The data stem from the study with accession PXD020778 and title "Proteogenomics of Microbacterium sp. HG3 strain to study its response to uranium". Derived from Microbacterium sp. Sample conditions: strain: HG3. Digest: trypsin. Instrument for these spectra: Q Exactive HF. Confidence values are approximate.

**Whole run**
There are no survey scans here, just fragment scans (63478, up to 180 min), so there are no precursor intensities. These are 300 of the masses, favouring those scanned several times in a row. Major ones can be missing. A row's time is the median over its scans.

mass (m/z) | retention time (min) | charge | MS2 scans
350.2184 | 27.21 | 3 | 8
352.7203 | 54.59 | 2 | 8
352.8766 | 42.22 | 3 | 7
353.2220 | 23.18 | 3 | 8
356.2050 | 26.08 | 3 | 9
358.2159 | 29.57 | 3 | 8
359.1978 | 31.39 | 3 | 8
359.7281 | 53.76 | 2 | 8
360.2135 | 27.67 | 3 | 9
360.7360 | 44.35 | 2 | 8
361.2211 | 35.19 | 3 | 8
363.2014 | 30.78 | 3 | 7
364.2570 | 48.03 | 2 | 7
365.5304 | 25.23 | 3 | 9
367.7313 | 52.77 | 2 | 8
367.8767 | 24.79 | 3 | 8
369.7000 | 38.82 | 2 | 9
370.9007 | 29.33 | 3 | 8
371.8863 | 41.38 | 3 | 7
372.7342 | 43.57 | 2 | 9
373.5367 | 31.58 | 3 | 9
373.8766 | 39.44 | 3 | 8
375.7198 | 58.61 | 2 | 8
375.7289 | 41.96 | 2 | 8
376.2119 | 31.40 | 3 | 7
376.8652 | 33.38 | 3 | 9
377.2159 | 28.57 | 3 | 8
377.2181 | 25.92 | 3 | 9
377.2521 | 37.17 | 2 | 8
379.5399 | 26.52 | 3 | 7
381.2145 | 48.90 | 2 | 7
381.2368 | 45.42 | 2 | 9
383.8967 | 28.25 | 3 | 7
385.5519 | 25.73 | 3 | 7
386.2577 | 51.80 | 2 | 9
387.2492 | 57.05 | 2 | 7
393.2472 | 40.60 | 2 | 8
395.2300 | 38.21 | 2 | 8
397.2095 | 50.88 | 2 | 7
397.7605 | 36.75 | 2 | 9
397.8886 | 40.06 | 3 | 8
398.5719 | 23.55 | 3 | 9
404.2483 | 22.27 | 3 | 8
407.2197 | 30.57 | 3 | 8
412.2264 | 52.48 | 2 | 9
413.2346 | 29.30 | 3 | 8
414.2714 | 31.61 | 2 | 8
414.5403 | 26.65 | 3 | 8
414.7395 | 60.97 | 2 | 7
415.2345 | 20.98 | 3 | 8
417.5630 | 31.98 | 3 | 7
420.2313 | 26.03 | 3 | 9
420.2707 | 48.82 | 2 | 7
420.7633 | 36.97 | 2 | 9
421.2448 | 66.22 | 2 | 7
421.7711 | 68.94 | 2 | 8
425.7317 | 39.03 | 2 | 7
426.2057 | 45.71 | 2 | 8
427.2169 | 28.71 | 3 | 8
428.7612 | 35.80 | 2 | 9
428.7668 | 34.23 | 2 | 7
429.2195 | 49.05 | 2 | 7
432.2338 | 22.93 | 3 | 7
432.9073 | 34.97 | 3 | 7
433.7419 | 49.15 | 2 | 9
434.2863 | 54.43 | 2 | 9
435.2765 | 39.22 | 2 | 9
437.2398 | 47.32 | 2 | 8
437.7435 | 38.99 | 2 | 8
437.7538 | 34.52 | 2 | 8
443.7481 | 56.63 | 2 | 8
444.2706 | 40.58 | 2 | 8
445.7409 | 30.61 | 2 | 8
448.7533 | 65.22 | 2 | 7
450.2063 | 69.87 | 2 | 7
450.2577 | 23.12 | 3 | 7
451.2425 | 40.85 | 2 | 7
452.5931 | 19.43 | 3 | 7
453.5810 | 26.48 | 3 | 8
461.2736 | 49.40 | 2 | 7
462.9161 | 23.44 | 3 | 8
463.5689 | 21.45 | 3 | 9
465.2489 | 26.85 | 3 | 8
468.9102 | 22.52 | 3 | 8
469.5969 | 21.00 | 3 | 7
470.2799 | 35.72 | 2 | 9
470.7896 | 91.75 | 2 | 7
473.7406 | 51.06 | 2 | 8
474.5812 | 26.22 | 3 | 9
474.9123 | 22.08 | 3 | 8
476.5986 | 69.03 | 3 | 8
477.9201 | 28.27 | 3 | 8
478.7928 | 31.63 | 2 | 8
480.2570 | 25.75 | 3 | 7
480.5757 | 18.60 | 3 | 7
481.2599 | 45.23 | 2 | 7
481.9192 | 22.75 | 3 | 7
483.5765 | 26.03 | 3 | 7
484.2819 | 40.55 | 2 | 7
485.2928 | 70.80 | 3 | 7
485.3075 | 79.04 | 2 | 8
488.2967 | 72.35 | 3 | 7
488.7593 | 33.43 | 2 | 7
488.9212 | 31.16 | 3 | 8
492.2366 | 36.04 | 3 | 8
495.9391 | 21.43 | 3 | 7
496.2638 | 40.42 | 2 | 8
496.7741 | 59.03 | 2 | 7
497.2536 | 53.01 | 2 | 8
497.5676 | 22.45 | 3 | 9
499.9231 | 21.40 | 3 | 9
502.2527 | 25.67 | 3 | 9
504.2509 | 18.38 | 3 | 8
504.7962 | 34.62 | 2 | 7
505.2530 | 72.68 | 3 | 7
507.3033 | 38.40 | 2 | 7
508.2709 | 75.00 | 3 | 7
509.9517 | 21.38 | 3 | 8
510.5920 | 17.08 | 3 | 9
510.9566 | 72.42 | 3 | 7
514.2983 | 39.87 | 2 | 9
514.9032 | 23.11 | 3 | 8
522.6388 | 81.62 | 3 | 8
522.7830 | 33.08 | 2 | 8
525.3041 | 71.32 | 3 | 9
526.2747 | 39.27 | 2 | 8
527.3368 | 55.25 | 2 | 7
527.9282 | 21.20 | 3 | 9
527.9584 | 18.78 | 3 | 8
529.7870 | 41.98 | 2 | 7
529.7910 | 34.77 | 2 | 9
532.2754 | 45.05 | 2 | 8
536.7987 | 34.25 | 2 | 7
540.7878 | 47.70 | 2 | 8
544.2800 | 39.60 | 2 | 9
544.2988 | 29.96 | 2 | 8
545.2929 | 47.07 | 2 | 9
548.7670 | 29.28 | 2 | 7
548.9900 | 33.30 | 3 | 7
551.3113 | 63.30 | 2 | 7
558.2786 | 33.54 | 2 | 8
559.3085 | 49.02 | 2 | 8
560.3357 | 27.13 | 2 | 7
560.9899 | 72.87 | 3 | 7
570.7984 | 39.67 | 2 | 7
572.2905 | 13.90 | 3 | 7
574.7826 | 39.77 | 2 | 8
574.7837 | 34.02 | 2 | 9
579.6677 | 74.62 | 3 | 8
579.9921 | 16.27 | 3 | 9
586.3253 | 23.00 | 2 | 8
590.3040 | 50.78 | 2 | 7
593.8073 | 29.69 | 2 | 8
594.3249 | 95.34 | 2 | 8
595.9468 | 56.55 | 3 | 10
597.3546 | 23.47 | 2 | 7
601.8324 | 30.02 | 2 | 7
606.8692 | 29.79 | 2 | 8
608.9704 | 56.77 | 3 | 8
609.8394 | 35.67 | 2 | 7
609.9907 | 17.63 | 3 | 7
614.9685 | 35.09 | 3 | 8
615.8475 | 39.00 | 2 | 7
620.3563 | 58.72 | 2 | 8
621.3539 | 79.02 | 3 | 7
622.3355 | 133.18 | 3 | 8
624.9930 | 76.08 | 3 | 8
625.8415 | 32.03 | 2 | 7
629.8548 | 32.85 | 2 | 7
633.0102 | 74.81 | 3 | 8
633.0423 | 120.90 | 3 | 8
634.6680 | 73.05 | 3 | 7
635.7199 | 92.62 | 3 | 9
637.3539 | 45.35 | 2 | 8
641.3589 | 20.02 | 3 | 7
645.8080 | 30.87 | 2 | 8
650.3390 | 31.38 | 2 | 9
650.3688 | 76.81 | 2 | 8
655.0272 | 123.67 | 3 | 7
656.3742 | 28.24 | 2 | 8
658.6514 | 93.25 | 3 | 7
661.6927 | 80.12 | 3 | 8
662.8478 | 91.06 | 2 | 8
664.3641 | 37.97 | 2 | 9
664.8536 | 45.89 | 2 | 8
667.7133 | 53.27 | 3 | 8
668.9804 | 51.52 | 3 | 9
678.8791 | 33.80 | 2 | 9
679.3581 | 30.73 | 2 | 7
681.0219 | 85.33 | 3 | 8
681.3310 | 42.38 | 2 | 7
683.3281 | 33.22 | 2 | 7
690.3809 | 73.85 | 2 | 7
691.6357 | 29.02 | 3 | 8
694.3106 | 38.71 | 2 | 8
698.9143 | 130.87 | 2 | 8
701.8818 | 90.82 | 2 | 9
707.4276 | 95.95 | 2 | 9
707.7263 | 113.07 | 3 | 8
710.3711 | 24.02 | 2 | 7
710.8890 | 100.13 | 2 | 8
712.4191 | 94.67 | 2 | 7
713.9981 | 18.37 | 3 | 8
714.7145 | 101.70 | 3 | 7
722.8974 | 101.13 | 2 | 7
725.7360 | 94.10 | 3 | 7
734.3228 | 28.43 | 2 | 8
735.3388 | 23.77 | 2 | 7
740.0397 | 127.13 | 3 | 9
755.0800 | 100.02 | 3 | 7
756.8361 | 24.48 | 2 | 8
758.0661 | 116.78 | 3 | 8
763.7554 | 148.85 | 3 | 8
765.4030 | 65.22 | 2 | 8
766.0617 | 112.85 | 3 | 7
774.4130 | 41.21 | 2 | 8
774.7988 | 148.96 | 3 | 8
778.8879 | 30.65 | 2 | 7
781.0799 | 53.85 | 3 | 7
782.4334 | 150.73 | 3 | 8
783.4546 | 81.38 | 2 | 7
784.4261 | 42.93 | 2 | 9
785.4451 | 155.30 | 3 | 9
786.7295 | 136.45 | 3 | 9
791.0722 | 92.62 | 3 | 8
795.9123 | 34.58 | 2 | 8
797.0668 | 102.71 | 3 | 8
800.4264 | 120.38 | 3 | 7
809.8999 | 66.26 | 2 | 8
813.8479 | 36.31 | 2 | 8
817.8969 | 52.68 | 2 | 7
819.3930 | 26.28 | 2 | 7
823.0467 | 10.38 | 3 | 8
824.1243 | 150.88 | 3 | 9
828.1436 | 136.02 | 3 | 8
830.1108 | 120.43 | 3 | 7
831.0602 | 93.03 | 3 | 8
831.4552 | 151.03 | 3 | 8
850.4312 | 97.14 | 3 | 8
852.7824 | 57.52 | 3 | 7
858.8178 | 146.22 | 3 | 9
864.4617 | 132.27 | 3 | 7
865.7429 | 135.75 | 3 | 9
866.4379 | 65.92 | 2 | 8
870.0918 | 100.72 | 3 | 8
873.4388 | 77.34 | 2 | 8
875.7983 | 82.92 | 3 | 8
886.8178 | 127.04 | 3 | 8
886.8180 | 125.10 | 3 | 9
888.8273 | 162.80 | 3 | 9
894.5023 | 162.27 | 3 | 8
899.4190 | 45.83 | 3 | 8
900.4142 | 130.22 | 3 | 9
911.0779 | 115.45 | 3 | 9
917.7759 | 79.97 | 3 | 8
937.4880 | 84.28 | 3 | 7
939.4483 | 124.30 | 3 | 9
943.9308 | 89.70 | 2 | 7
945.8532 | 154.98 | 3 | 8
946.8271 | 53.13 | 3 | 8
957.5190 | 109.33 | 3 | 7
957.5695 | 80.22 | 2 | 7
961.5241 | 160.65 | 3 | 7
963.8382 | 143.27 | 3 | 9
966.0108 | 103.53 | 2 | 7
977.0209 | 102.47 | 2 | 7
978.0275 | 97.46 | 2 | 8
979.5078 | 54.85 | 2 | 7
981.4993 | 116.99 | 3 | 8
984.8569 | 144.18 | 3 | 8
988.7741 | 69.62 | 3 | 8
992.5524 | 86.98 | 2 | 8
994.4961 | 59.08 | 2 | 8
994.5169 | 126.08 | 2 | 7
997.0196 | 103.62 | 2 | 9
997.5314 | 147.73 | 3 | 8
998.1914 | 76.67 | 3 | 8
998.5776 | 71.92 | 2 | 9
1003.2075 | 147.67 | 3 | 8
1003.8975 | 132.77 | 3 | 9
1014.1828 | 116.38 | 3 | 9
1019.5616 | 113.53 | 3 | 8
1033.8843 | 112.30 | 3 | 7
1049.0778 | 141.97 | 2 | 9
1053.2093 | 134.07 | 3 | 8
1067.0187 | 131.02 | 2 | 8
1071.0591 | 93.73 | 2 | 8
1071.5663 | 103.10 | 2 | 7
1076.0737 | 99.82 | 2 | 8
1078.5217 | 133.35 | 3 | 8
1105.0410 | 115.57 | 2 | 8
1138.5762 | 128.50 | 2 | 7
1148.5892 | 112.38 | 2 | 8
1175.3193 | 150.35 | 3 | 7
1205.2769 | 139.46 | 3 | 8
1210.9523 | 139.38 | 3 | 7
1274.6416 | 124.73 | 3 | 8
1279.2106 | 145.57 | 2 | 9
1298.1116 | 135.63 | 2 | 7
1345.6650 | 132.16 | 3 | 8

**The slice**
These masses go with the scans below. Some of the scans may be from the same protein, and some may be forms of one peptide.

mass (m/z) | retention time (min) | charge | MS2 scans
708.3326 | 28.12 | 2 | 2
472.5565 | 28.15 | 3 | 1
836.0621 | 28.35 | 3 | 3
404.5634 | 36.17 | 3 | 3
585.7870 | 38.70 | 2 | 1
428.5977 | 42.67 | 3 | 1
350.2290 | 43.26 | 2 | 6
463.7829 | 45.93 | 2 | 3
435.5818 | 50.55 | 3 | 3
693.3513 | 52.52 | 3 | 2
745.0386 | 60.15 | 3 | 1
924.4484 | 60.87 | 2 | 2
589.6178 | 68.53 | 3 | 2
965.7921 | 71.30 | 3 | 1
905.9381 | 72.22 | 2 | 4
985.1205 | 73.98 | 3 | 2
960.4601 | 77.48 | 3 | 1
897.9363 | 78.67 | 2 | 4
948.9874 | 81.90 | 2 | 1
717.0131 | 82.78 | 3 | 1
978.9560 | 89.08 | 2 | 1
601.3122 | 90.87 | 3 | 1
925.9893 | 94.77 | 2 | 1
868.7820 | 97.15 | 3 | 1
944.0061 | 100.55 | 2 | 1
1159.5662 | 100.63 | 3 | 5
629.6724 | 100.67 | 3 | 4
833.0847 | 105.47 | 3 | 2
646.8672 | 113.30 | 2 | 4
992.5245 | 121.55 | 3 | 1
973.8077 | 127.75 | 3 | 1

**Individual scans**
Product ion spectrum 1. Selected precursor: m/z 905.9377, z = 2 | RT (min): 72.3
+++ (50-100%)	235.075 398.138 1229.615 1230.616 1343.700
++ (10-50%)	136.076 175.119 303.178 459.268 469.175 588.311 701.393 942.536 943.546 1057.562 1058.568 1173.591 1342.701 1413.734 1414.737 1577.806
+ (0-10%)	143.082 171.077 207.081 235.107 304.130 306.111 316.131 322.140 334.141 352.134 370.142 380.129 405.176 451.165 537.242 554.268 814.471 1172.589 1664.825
Best match: M[+15.9949]SYALGDDQLLEGVQR
Certainty: 99%
Peak labels:
ion	m/z
b2	235.075
b3	398.138
y11	1229.615
imm(Y)	136.076
y4	459.268
b4	469.175
y12	1342.701
y5	588.311
y6	701.393
y9 M+1	1058.568
y1	175.119
y2	303.178
y9	1057.562
y8	942.536
y13	1413.734
a2	207.081
internal SYA	322.140
b3-H2O	380.129
b4-CH4SO	405.176
a3	370.142
b2-CH4SO	171.077
y10	1172.589
b3-CH4SO	334.141
internal SYA-H2O	304.130
internal YA	235.107
b4-H2O	451.165

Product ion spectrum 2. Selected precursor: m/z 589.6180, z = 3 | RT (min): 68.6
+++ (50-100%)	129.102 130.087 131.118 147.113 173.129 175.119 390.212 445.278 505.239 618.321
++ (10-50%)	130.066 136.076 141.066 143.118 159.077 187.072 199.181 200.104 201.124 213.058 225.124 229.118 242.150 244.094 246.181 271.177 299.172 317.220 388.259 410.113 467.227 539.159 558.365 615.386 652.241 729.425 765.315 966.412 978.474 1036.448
Best match: ADYDRWSAALLDSQR
Certainty: 90%
Source protein: Pyridoxal-dependent decarboxylase (NMQ05_15225, A0ACD4B4G8, Microbacterium maritypicum)
Peak labels:
ion	m/z
y5	618.321
y4	505.239
y3	390.212
y1	175.119
b9	1036.448
b2	187.072
a2	159.077
imm(Y)	136.076

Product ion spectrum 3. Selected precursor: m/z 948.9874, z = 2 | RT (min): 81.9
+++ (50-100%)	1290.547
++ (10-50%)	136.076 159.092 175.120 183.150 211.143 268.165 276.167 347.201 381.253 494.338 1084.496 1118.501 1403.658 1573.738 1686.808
Best match: LPIGLIGDADIDQNDATR
Certainty: 98%
Source protein: AAA family ATPase (F6W70_00530, A0AAD3X3S8, Microbacterium maritypicum)
Peak labels:
ion	m/z
y12	1290.547
b2	211.143
a2	183.150
y2	276.167
y15	1573.738
b5	494.338
b4	381.253
y13	1403.658
y1	175.120
y16	1686.808
y3	347.201
y10	1118.501
internal PIG	268.165

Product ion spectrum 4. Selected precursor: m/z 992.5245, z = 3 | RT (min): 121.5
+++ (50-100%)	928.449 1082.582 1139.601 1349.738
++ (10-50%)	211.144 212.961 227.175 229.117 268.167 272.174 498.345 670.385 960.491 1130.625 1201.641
Best match: ATELGPSSLGSVIDEGLPLGPTVDGDLLPR
Certainty: 60%
Runners-up: none of these [40%]
Peak labels:
ion	m/z
y13	1349.738
y11	1139.601
y10	1082.582
y2	272.174
internal ID	229.117
y6	670.385
internal LGP	268.167
internal LP	211.144
internal LL	227.175
y4	498.345

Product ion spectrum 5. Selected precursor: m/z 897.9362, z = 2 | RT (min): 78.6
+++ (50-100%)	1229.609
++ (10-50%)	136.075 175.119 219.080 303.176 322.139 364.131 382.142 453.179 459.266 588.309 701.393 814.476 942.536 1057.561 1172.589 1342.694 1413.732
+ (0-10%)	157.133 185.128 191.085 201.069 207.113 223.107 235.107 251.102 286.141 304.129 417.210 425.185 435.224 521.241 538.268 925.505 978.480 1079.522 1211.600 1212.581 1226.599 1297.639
Relative to scan 1, the neutral mass is about 16.00 Da lighter. The peaks in common include that scan's y5, y6, y8, y9, y10, y11, y12 and y13. Moved by the same mass: that scan's b2 to 219.080, b3 to 382.142, b4 to 453.179.
Best match: MSYALGDDQLLEGVQR
Certainty: 99%
Peak labels:
ion	m/z
y11	1229.609
imm(Y)	136.075
y12	1342.694
b3-H2O	364.131
y4	459.266
internal SYA	322.139
b3	382.142
y6	701.393
y9	1057.561
y5	588.309
y10	1172.589
b4	453.179
y13	1413.732
y8	942.536
y7	814.476
y2	303.176
b2	219.080
y1	175.119
internal YA	235.107
internal SY	251.102
a4	425.185
internal LGD	286.141
internal SYAL	435.224
a2	191.085
internal AL-CO	157.133
y8-NH3	925.505
internal AL	185.128
internal SY-CO	223.107
internal YA-CO	207.113
internal SYA-H2O	304.129
y11-NH3	1212.581
b2-H2O	201.069
y11-H2O	1211.600

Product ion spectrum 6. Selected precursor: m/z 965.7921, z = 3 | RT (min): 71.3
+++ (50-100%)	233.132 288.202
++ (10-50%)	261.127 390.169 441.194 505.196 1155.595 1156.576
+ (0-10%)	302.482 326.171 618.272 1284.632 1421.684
Best match: M[+15.9949]LEDLGISVEFSHHEGGPGQNEIDLR
Certainty: 90%
Source protein: Type I glutamate--ammonia ligase (glnA, A0ACD4BAU1, Microbacterium maritypicum)
Peak labels:
ion	m/z
y2	288.202
a2	233.132
b2	261.127
b4	505.196
b3	390.169
y11	1155.595
y12	1284.632
y13	1421.684
b5	618.272
b3-CH4SO	326.171

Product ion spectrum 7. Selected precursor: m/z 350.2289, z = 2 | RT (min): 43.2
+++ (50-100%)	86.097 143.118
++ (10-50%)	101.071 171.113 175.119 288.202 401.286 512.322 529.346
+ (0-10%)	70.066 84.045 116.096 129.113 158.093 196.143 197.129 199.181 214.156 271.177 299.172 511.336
Best match: AVGALLR
Certainty: 80%
Runners-up: AVGAILR [15%]
The sequence fits with Ile and with Leu.
Source protein: Helix-turn-helix domain-containing protein (NMQ05_12275, A0ACD4B2X5, Microbacterium maritypicum)
Peak labels, taking the likeliest candidate:
ion	m/z
a2	143.118
imm(L/I)	86.097
y5	529.346
y1	175.119
y3	401.286
b2	171.113
y2	288.202
y5-NH3	512.322
y2-NH3	271.177
y1-NH3	158.093
b4	299.172
imm(R)	129.113

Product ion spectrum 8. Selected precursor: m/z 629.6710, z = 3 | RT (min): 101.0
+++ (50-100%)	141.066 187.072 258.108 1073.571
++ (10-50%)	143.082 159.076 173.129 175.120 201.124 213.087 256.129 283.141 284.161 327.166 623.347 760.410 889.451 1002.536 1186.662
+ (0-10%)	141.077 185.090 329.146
Best match: ADAAATTVIAIEHALTYR
Certainty: 99%
Source protein: Thiamine pyrophosphate-binding protein (NMQ05_05720, A0ACD4B9P6, Microbacterium maritypicum)
Peak labels:
ion	m/z
b3	258.108
b2	187.072
y9	1073.571
y10	1186.662
y8	1002.536
a2	159.076
y6	760.410
y7	889.451
internal AA	143.082
internal TV-CO	173.129
internal TV	201.124
y5	623.347
y1	175.120
b4	329.146

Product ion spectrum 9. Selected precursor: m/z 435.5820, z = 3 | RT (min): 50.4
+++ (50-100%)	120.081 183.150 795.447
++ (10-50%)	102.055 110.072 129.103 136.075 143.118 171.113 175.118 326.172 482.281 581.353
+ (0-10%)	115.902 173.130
Best match: LGEPIDVVAHVR
Certainty: 90%
Peak labels:
ion	m/z
y7	795.447
imm(E)	102.055
imm(H)	110.072
b2	171.113
internal PID	326.172
y1	175.118
y4	482.281
y5	581.353
a2	143.118

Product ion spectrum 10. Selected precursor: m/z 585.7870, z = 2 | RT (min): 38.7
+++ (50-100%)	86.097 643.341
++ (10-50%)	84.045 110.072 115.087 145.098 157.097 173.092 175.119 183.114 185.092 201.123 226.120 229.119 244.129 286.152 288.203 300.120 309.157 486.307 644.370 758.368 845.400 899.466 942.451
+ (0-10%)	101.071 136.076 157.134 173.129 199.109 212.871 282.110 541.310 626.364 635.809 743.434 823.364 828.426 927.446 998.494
Best match: LDPSDPEELR
Certainty: 99%
Peak labels:
ion	m/z
y5	643.341
imm(L/I)	86.097
y1	175.119
y7	845.400
internal DPS	300.120
y8	942.451
y6	758.368
internal PS	185.092
a2	201.123
b2	229.119
internal PS-CO	157.097
y2	288.203
imm(E-H2O)	84.045
internal DPS-H2O	282.110

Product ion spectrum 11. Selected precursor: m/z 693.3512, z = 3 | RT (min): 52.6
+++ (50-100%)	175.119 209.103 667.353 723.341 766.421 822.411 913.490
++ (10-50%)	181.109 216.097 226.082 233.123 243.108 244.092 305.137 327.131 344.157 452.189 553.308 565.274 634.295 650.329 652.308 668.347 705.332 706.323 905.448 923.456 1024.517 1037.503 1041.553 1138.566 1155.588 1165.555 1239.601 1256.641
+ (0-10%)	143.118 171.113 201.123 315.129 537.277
Best match: HANEISAVTNQFVNSYKR
Certainty: 99%
Source protein: Type I glutamate--ammonia ligase (glnA, A0ACD4BAU1, Microbacterium maritypicum)
Peak labels:
ion	m/z
y7	913.490
y6	766.421
b7	723.341
y1	175.119
b2	209.103
y5	667.353
b8	822.411
y10	1256.641
y8	1041.553
y9	1155.588
b5	565.274
b7-H2O	705.332
b6-H2O	634.295
b4	452.189
a2	181.109
internal TN	216.097
b9	923.456
b6	652.308
y4	553.308
internal NE	244.092
b9-H2O	905.448
y9-NH3	1138.566
b11	1165.555
b3-H2O	305.137
y8-NH3	1024.517
internal TNQ	344.157
b7-NH3	706.323
internal NE-H2O	226.082
b10	1037.503
internal NQ	243.108
y5-NH3	650.329
internal IS	201.123
internal AV	171.113
internal AV-CO	143.118
a5	537.277
internal ANE	315.129

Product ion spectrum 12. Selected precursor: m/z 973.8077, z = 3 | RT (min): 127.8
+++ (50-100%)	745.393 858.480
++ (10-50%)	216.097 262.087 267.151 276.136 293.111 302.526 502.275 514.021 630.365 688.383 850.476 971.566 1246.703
Best match: M[+15.9949]NSVSGSSESESISQFFQILGSVAQQR
Certainty: 90%
Peak labels:
ion	m/z
y7	745.393
y8	858.480
y9	971.566
internal QF	276.136
y4	502.275
y6	688.383
y11	1246.703
internal SQ	216.097
b2	262.087

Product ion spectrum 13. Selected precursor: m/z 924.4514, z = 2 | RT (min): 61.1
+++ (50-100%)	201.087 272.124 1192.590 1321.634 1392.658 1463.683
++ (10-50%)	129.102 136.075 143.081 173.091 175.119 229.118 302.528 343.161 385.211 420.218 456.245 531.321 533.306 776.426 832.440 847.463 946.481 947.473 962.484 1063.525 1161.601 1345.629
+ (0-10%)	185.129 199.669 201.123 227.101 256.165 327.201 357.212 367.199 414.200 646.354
Best match: AEALAAEETDAGSVLSSAR
Certainty: 99%
Peak labels:
ion	m/z
b3	272.124
y14	1392.658
y13	1321.634
b2	201.087
y12	1192.590
y15	1463.683
y11	1063.525
y9	847.463
y1	175.119
b4	385.211
y8	776.426
y10	962.484
y4	420.218
b5	456.245
y5	533.306
internal AA	143.081
a2	173.091
internal AL	185.129
internal ALA	256.165
a4	357.212
b4-H2O	367.199
internal LS	201.123
internal ALAA	327.201
Probable second peptide in the scan: VEVRPASQFSEDYTSKNWDVSGLR, 3+, precursor 924.12. Ions: b2 229.118, y5 531.321, y6 646.354, y10 1161.601, b12 1345.629

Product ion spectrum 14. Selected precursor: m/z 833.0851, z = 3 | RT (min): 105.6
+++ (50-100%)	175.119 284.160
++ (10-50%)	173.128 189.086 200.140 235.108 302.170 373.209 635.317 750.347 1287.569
Best match: STLAYAFAAALIADRPDDETVMR
Certainty: 90%
Peak labels:
ion	m/z
b3-H2O	284.160
y1	175.119
y5	635.317
y6	750.347
b3	302.170
b2	189.086
b4	373.209
internal AY	235.108
y11-NH3	1287.569

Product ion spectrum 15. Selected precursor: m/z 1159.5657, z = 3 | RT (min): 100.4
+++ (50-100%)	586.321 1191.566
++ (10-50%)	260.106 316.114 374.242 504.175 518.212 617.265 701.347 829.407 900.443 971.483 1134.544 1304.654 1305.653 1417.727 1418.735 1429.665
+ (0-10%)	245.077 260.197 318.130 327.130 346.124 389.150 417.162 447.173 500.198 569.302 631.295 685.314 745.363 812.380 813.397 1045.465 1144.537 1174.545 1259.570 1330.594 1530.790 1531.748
Best match: unassigned

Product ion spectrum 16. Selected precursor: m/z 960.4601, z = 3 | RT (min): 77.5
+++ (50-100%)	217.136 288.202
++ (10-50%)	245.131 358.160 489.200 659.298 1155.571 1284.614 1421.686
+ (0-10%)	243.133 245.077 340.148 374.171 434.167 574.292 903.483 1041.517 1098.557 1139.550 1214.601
Relative to scan 6, the neutral mass is about 16.00 Da lighter. The peaks in common include scan 6's y2, y11, y12 and y13. Shifted by that mass: that scan's b2 to 245.131, b3 to 374.171, b4 to 489.200.
Best match: MLEDLGISVEFSHHEGGPGQNEIDLR
Certainty: 90%
Source protein: Type I glutamate--ammonia ligase (glnA, A0ACD4BAU1, Microbacterium maritypicum)
Peak labels:
ion	m/z
a2	217.136
y2	288.202
b2	245.131
b4	489.200
y13	1421.686
internal LED	358.160
y12	1284.614
y11	1155.571
b6	659.298
internal LE	243.133
b3	374.171
y21++	1139.550
y9	1041.517
y10	1098.557
internal LED-H2O	340.148
internal ED	245.077

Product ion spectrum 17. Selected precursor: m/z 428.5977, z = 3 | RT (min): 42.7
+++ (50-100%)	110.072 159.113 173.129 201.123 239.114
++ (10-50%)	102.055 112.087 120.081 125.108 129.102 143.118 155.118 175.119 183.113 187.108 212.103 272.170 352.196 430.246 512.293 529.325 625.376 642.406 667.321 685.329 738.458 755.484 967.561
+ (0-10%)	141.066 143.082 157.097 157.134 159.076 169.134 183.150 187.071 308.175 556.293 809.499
Best match: LSVGTALITRPR
Certainty: 99%
Source protein: Energy-coupling factor transporter ATPase (NMQ05_02310, A0ACD4B7W5, Microbacterium maritypicum)
Peak labels:
ion	m/z
a2	173.129
b2	201.123
internal SV-CO	159.113
y1	175.119
internal VG-CO	129.102
y5-NH3	625.376
y2	272.170
imm(R-NH3)	112.087
internal SV	187.108
y4	529.325
b2-H2O	183.113
y5	642.406
y6-NH3	738.458
y4-NH3	512.293
y9-NH3	967.561
y6	755.484
y7-NH3	809.499
internal VG	157.097
internal GT	159.076
internal GT-H2O	141.066

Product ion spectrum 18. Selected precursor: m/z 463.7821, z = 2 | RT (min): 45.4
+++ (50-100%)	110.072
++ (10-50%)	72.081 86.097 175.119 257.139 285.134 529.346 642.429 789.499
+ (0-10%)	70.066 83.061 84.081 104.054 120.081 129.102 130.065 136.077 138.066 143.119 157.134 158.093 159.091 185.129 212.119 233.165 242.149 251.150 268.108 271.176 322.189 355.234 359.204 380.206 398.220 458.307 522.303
Best match: HFIAGLLR
Certainty: 99%
Source protein: a variant or close relative of Type I glutamate--ammonia ligase (glnA, A0ACD4BAU1, Microbacterium maritypicum)
Peak labels:
ion	m/z
imm(H)	110.072
a2	257.139
y6	642.429
b2	285.134
y7	789.499
imm(L/I)	86.097
y1	175.119
y5	529.346
b3-H2O	380.206
imm(F)	120.081
internal IAG	242.149
b3	398.220
y4	458.307
y2-NH3	271.176
internal IA-CO	157.134
y1-NH3	158.093
internal IA	185.129
internal IAGL	355.234

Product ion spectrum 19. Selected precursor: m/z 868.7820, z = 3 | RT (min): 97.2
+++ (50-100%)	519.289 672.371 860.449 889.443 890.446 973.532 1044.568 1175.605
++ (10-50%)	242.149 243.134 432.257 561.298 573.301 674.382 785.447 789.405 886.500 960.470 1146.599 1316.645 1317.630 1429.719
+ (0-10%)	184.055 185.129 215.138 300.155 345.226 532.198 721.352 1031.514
Best match: RESTVVLTSGDGGGLMAIADLESAVR
Certainty: 99%
Source protein: Thiamine pyrophosphate-binding protein (NMQ05_05720, A0ACD4B9P6, Microbacterium maritypicum)
Peak labels:
ion	m/z
y8	860.449
y10	1044.568
y11	1175.605
b9	973.532
b6	672.371
b7	785.447
y7	789.405
b14	1316.645
y6	674.382
y4	432.257
b15	1429.719
b5	573.301
b8	886.500
internal LE	243.134
y5	561.298
internal LT	215.138
internal AI	185.129
y3	345.226
internal IAD	300.155

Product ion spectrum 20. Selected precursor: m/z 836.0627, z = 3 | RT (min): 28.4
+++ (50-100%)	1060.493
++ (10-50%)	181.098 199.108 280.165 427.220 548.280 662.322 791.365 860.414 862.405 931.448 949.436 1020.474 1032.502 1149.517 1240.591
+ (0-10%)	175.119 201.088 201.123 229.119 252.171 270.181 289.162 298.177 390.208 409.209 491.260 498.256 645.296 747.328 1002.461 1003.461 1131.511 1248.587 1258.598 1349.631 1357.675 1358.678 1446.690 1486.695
Best match: STGERDTIAEPTVEASAENGTTNR
Certainty: 99%
Peak labels:
ion	m/z
b10	1060.493
y9	949.436
y10	1020.474
y11	1149.517
y7	791.365
internal PT-H2O	181.098
b9	931.448
y8	862.405
y6	662.322
internal EPTV	427.220
y5	548.280
internal PT	199.108
b8	860.414
internal PTV-H2O	280.165
b12-H2O	1240.591
a10	1032.502
y12	1248.587
y11-H2O	1131.511
internal VE	229.119
y3	390.208
b12	1258.598
y14	1446.690
internal AE	201.088
y1	175.119
internal PTV	298.177
y2	289.162
y4	491.260
b13 M+1	1358.678
internal TV	201.123
b13	1357.675
b7	747.328
internal PTVEA	498.256
y10-H2O M+1	1003.461
b14	1486.695
y10-H2O	1002.461
y6-NH3	645.296
y13	1349.631

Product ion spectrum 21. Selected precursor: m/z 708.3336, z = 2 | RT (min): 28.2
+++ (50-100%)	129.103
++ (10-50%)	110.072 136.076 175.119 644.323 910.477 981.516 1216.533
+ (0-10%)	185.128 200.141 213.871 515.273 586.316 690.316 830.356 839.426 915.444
Best match: AKGEDVDDAPWGR
Certainty: 90%
Peak labels:
ion	m/z
y11	1216.533
y1	175.119
y5	586.316
y4	515.273
b2	200.141
y8	915.444
b8	830.356

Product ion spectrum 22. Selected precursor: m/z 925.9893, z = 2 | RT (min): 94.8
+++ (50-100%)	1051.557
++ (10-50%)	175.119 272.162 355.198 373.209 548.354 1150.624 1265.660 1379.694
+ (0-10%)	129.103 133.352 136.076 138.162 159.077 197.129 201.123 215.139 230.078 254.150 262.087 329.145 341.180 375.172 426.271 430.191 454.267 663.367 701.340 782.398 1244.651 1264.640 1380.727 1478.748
Best match: TGLTVNDVPQYDLFIR
Certainty: 99%
Peak labels:
ion	m/z
y8	1051.557
y11	1379.694
y9	1150.624
b4-H2O	355.198
y1	175.119
y10	1265.660
y4	548.354
b4	373.209
b3	272.162
b5-H2O	454.267
y12	1478.748
internal TV	201.123
b3-H2O	254.150
internal LT	215.139
internal VND	329.145
b2	159.077
internal VP	197.129
imm(Y)	136.076
b7	701.340
internal TVND	430.191
b8-H2O	782.398
internal ND	230.078

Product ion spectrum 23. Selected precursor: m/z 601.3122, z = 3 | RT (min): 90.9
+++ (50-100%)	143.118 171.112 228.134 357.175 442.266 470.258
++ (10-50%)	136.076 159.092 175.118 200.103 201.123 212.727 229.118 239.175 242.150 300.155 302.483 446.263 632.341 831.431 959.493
Best match: LNIAAC[+57.0215]SLGAAQWALDK
Certainty: 90%
Peak labels:
ion	m/z
b2	228.134
y9	959.493
y7	831.431
internal LGA	242.150
imm(W)	159.092
y4	446.263
y5	632.341
internal ALD	300.155
internal GAA	200.103

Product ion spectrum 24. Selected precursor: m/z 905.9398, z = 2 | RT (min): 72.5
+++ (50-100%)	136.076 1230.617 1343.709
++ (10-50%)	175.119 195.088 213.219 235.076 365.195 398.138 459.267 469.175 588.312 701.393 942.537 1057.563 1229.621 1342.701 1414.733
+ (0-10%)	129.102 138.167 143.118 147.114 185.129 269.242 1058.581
The same precursor as scan 1 and at about the same time. Shared peaks include that scan's y1, y4, y5, y6, y8, y9, y11 and y12.
Best match: M[+15.9949]SYALGDDQLLEGVQR
Certainty: 99%
Peak labels:
ion	m/z
imm(Y)	136.076
y11	1229.621
b2	235.076
b3	398.138
y1	175.119
y4	459.267
b4	469.175
y12	1342.701
y6	701.393
y5	588.312
y9	1057.563
y8	942.537
internal AL	185.129

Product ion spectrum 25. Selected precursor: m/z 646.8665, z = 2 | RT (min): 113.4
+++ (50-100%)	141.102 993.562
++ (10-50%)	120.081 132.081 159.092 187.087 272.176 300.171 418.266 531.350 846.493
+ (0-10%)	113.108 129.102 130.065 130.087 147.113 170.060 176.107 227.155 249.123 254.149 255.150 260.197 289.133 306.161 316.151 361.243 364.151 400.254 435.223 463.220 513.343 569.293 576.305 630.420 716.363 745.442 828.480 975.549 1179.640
Best match: LWFTDVIGTLK
Certainty: 99%
Source protein: Type I glutamate--ammonia ligase (glnA, A0ACD4BAU1, Microbacterium maritypicum)
Peak labels:
ion	m/z
y9	993.562
a2	272.176
b2	300.171
y8	846.493
imm(W)	159.092
y4	418.266
imm(F)	120.081
y5	531.350
y6	630.420
y7	745.442
y9-H2O	975.549
y1	147.113
y1-H2O	129.102
y3	361.243
internal FTD	364.151
internal FTDV	463.220
y4-H2O	400.254
internal TDV	316.151
internal FT	249.123
y2	260.197
y10	1179.640
y8-H2O	828.480
y1-NH3	130.087
y5-H2O	513.343

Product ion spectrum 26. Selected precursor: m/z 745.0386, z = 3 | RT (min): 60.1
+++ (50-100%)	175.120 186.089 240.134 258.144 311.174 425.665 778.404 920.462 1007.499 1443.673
Best match: GVTAVDVNEQNVSAAGFYVHR
Certainty: 90%
Peak labels:
ion	m/z
y9	1007.499
y8	920.462
y6	778.404
y1	175.120
b3-H2O	240.134
b4-H2O	311.174
b3	258.144

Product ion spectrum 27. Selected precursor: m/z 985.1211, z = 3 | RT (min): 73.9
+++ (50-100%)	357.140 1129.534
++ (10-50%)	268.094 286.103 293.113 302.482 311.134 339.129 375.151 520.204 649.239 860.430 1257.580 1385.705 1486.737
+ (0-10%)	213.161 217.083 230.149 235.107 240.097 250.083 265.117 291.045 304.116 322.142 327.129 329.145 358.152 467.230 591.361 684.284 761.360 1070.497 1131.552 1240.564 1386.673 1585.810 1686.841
Best match: ESSAYEVEEDGATVTKQPGDVFFYER
Certainty: 90%
Peak labels:
ion	m/z
y9	1129.534
b4-H2O	357.140
y10	1257.580
b3-H2O	286.103
internal YE	293.113
y6	860.430
y12	1486.737
b4	375.151
b5-H2O	520.204
y11	1385.705
b6-H2O	649.239
y10-NH3	1240.564
internal TK	230.149
y14	1686.841
y5	761.360
b2	217.083
internal AY	235.107
y13	1585.810
y3	467.230
internal SAY	322.142
b3	304.116
internal YE-CO	265.117

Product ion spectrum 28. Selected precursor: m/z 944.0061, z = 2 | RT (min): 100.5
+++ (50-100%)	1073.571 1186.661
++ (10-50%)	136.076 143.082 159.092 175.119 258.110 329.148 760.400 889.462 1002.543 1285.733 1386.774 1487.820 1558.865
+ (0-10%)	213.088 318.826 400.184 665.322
The same neutral mass as scan 8, in a different charge state and at about the same time. The peaks in common include scan 8's b3, b4, y1, y7, y8, y9 and y10.
Best match: ADAAATTVIAIEHALTYR
Certainty: 99%
Source protein: Thiamine pyrophosphate-binding protein (NMQ05_05720, A0ACD4B9P6, Microbacterium maritypicum)
Peak labels:
ion	m/z
y10	1186.661
y9	1073.571
b3	258.110
y11	1285.733
y8	1002.543
y12	1386.774
y13	1487.820
b4	329.148
y7	889.462
y1	175.119
y14	1558.865
internal AA	143.082
imm(Y)	136.076
b5	400.184

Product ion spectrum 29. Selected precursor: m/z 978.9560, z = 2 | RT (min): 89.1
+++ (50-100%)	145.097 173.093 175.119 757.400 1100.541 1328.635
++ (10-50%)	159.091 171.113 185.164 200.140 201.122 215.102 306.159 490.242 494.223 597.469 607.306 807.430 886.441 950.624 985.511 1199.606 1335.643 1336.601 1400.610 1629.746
Best match: VDIDGEEVDVEPAVWER
Certainty: 90%
Source protein: AAA family ATPase (F6W70_00530, A0AAD3X3S8, Microbacterium maritypicum)
Peak labels:
ion	m/z
y9	1100.541
y6	757.400
y1	175.119
y8	985.511
y7	886.441
y10	1199.606
y14	1629.746
b2	215.102
imm(W)	159.091
internal AV	171.113
y3	490.242

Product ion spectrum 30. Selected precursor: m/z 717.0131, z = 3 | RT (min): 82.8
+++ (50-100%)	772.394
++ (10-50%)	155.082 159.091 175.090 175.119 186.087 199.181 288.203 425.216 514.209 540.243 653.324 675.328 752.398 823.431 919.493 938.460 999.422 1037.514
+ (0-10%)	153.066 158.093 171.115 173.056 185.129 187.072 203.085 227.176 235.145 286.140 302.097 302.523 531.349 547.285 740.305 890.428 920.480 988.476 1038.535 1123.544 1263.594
Best match: M[+15.9949]HAASPESTAIVDAVLDYSR
Certainty: 99%
Source protein: Pyridoxal-dependent decarboxylase (NMQ05_15225, A0ACD4B4G8, Microbacterium maritypicum)
Peak labels:
ion	m/z
y1	175.119
y8	938.460
y7	823.431
b10	999.422
y6	752.398
y4	540.243
y5	653.324
y3	425.216
b5	514.209
y1-NH3	158.093
internal DA	187.072
internal AI	185.129
b7	740.305
internal VDA	286.140
internal AV	171.115

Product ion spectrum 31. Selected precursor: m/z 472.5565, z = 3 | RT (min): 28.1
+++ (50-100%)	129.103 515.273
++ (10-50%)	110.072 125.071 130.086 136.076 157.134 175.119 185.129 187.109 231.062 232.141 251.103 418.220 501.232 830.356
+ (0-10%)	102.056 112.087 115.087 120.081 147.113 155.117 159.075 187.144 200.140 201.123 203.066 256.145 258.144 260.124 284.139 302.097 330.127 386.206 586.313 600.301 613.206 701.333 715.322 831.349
The same neutral mass as scan 21, in a different charge state and at about the same time. Recurring here: that scan's b2, b8, y1, y4 and y5.
Best match: AKGEDVDDAPWGR
Certainty: 99%
Peak labels:
ion	m/z
y4	515.273
y1	175.119
y3	418.220
b8	830.356
y2	232.141
b5	501.232
internal DD	231.062
y5	586.313
b3-H2O++	120.081
y4++	258.144
internal PW	284.139
internal GED	302.097
b2	200.140
imm(E)	102.056
b7	715.322
y6	701.333
b6	600.301
imm(R-NH3)	112.087
internal PW-CO	256.145
b4	386.206
internal DD-CO	203.066

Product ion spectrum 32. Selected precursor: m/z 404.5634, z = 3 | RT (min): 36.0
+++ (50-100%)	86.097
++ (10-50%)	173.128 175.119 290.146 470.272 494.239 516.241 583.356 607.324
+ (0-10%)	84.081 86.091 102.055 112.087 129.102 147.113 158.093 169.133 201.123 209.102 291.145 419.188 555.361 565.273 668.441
Best match: RIAELLPEDR
Certainty: 99%
Source protein: Thiamine pyrophosphate-binding protein (NMQ05_05720, A0ACD4B9P6, Microbacterium maritypicum)
Peak labels:
ion	m/z
imm(L/I)	86.097
y4	516.241
b5	583.356
b4	470.272
y1	175.119
y2	290.146
a5	555.361
y3	419.188
imm(E)	102.055
y1-NH3	158.093
imm(R-NH3)	112.087

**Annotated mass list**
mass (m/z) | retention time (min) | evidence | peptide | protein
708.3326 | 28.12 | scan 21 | AKGEDVDDAPWGR | -
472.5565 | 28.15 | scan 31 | AKGEDVDDAPWGR | -
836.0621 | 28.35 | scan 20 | STGERDTIAEPTVEASAENGTTNR | -
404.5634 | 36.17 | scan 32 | RIAELLPEDR | Thiamine pyrophosphate-binding protein (A0ACD4B9P6)
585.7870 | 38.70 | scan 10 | LDPSDPEELR | -
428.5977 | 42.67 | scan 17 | LSVGTALITRPR | Energy-coupling factor transporter ATPase (A0ACD4B7W5)
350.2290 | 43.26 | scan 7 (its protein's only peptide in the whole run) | AVGALLR (I or L uncertain) | Helix-turn-helix domain-containing protein (A0ACD4B2X5) (rests on one peptide)
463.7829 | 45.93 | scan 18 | HFIAGLLR | a variant or close relative of glnA
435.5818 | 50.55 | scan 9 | LGEPIDVVAHVR | -
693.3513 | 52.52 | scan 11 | HANEISAVTNQFVNSYKR | glnA
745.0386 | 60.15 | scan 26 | GVTAVDVNEQNVSAAGFYVHR | -
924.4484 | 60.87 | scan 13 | AEALAAEETDAGSVLSSAR | -
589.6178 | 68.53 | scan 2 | ADYDRWSAALLDSQR | Pyridoxal-dependent decarboxylase (A0ACD4B4G8)
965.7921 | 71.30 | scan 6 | M[+15.9949]LEDLGISVEFSHHEGGPGQNEIDLR | glnA
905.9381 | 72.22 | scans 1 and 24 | M[+15.9949]SYALGDDQLLEGVQR | -
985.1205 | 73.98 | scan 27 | ESSAYEVEEDGATVTKQPGDVFFYER | -
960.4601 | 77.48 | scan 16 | MLEDLGISVEFSHHEGGPGQNEIDLR | glnA
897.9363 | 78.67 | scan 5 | MSYALGDDQLLEGVQR | -
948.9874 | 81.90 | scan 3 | LPIGLIGDADIDQNDATR | AAA family ATPase (A0AAD3X3S8)
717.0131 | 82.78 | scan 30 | M[+15.9949]HAASPESTAIVDAVLDYSR | Pyridoxal-dependent decarboxylase (A0ACD4B4G8)
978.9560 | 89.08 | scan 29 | VDIDGEEVDVEPAVWER | AAA family ATPase (A0AAD3X3S8)
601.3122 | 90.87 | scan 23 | LNIAAC[+57.0215]SLGAAQWALDK | -
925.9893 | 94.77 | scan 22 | TGLTVNDVPQYDLFIR | -
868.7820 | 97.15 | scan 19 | RESTVVLTSGDGGGLMAIADLESAVR | Thiamine pyrophosphate-binding protein (A0ACD4B9P6)
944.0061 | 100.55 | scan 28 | ADAAATTVIAIEHALTYR | Thiamine pyrophosphate-binding protein (A0ACD4B9P6)
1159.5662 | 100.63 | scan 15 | unknown | -
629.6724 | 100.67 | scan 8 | ADAAATTVIAIEHALTYR | Thiamine pyrophosphate-binding protein (A0ACD4B9P6)
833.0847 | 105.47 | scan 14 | STLAYAFAAALIADRPDDETVMR | -
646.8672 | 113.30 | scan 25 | LWFTDVIGTLK | glnA
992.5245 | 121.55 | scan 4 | ATELGPSSLGSVIDEGLPLGPTVDGDLLPR (uncertain) | -
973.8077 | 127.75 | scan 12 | M[+15.9949]NSVSGSSESESISQFFQILGSVAQQR | -

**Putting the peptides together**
- Scans 2 and 30: 2 peptides of Pyridoxal-dependent decarboxylase (NMQ05_15225, A0ACD4B4G8, Microbacterium maritypicum). These scans cover residues 6-25 and 407-421 of its 457 residues.
- Scans 3 and 29: 2 peptides of AAA family ATPase (F6W70_00530, A0AAD3X3S8, Microbacterium maritypicum). These scans cover residues 76-93 and 344-360 of its 467 residues.
- Scans 6, 11, 16, 18 and 25: 4 peptides of Type I glutamate--ammonia ligase (glnA, A0ACD4BAU1, Microbacterium maritypicum) or of its close relatives.
- Scans 8, 19, 28 and 32: 3 peptides of Thiamine pyrophosphate-binding protein (NMQ05_05720, A0ACD4B9P6, Microbacterium maritypicum). These scans cover residues 129-146, 365-374 and 424-449 of its 549 residues.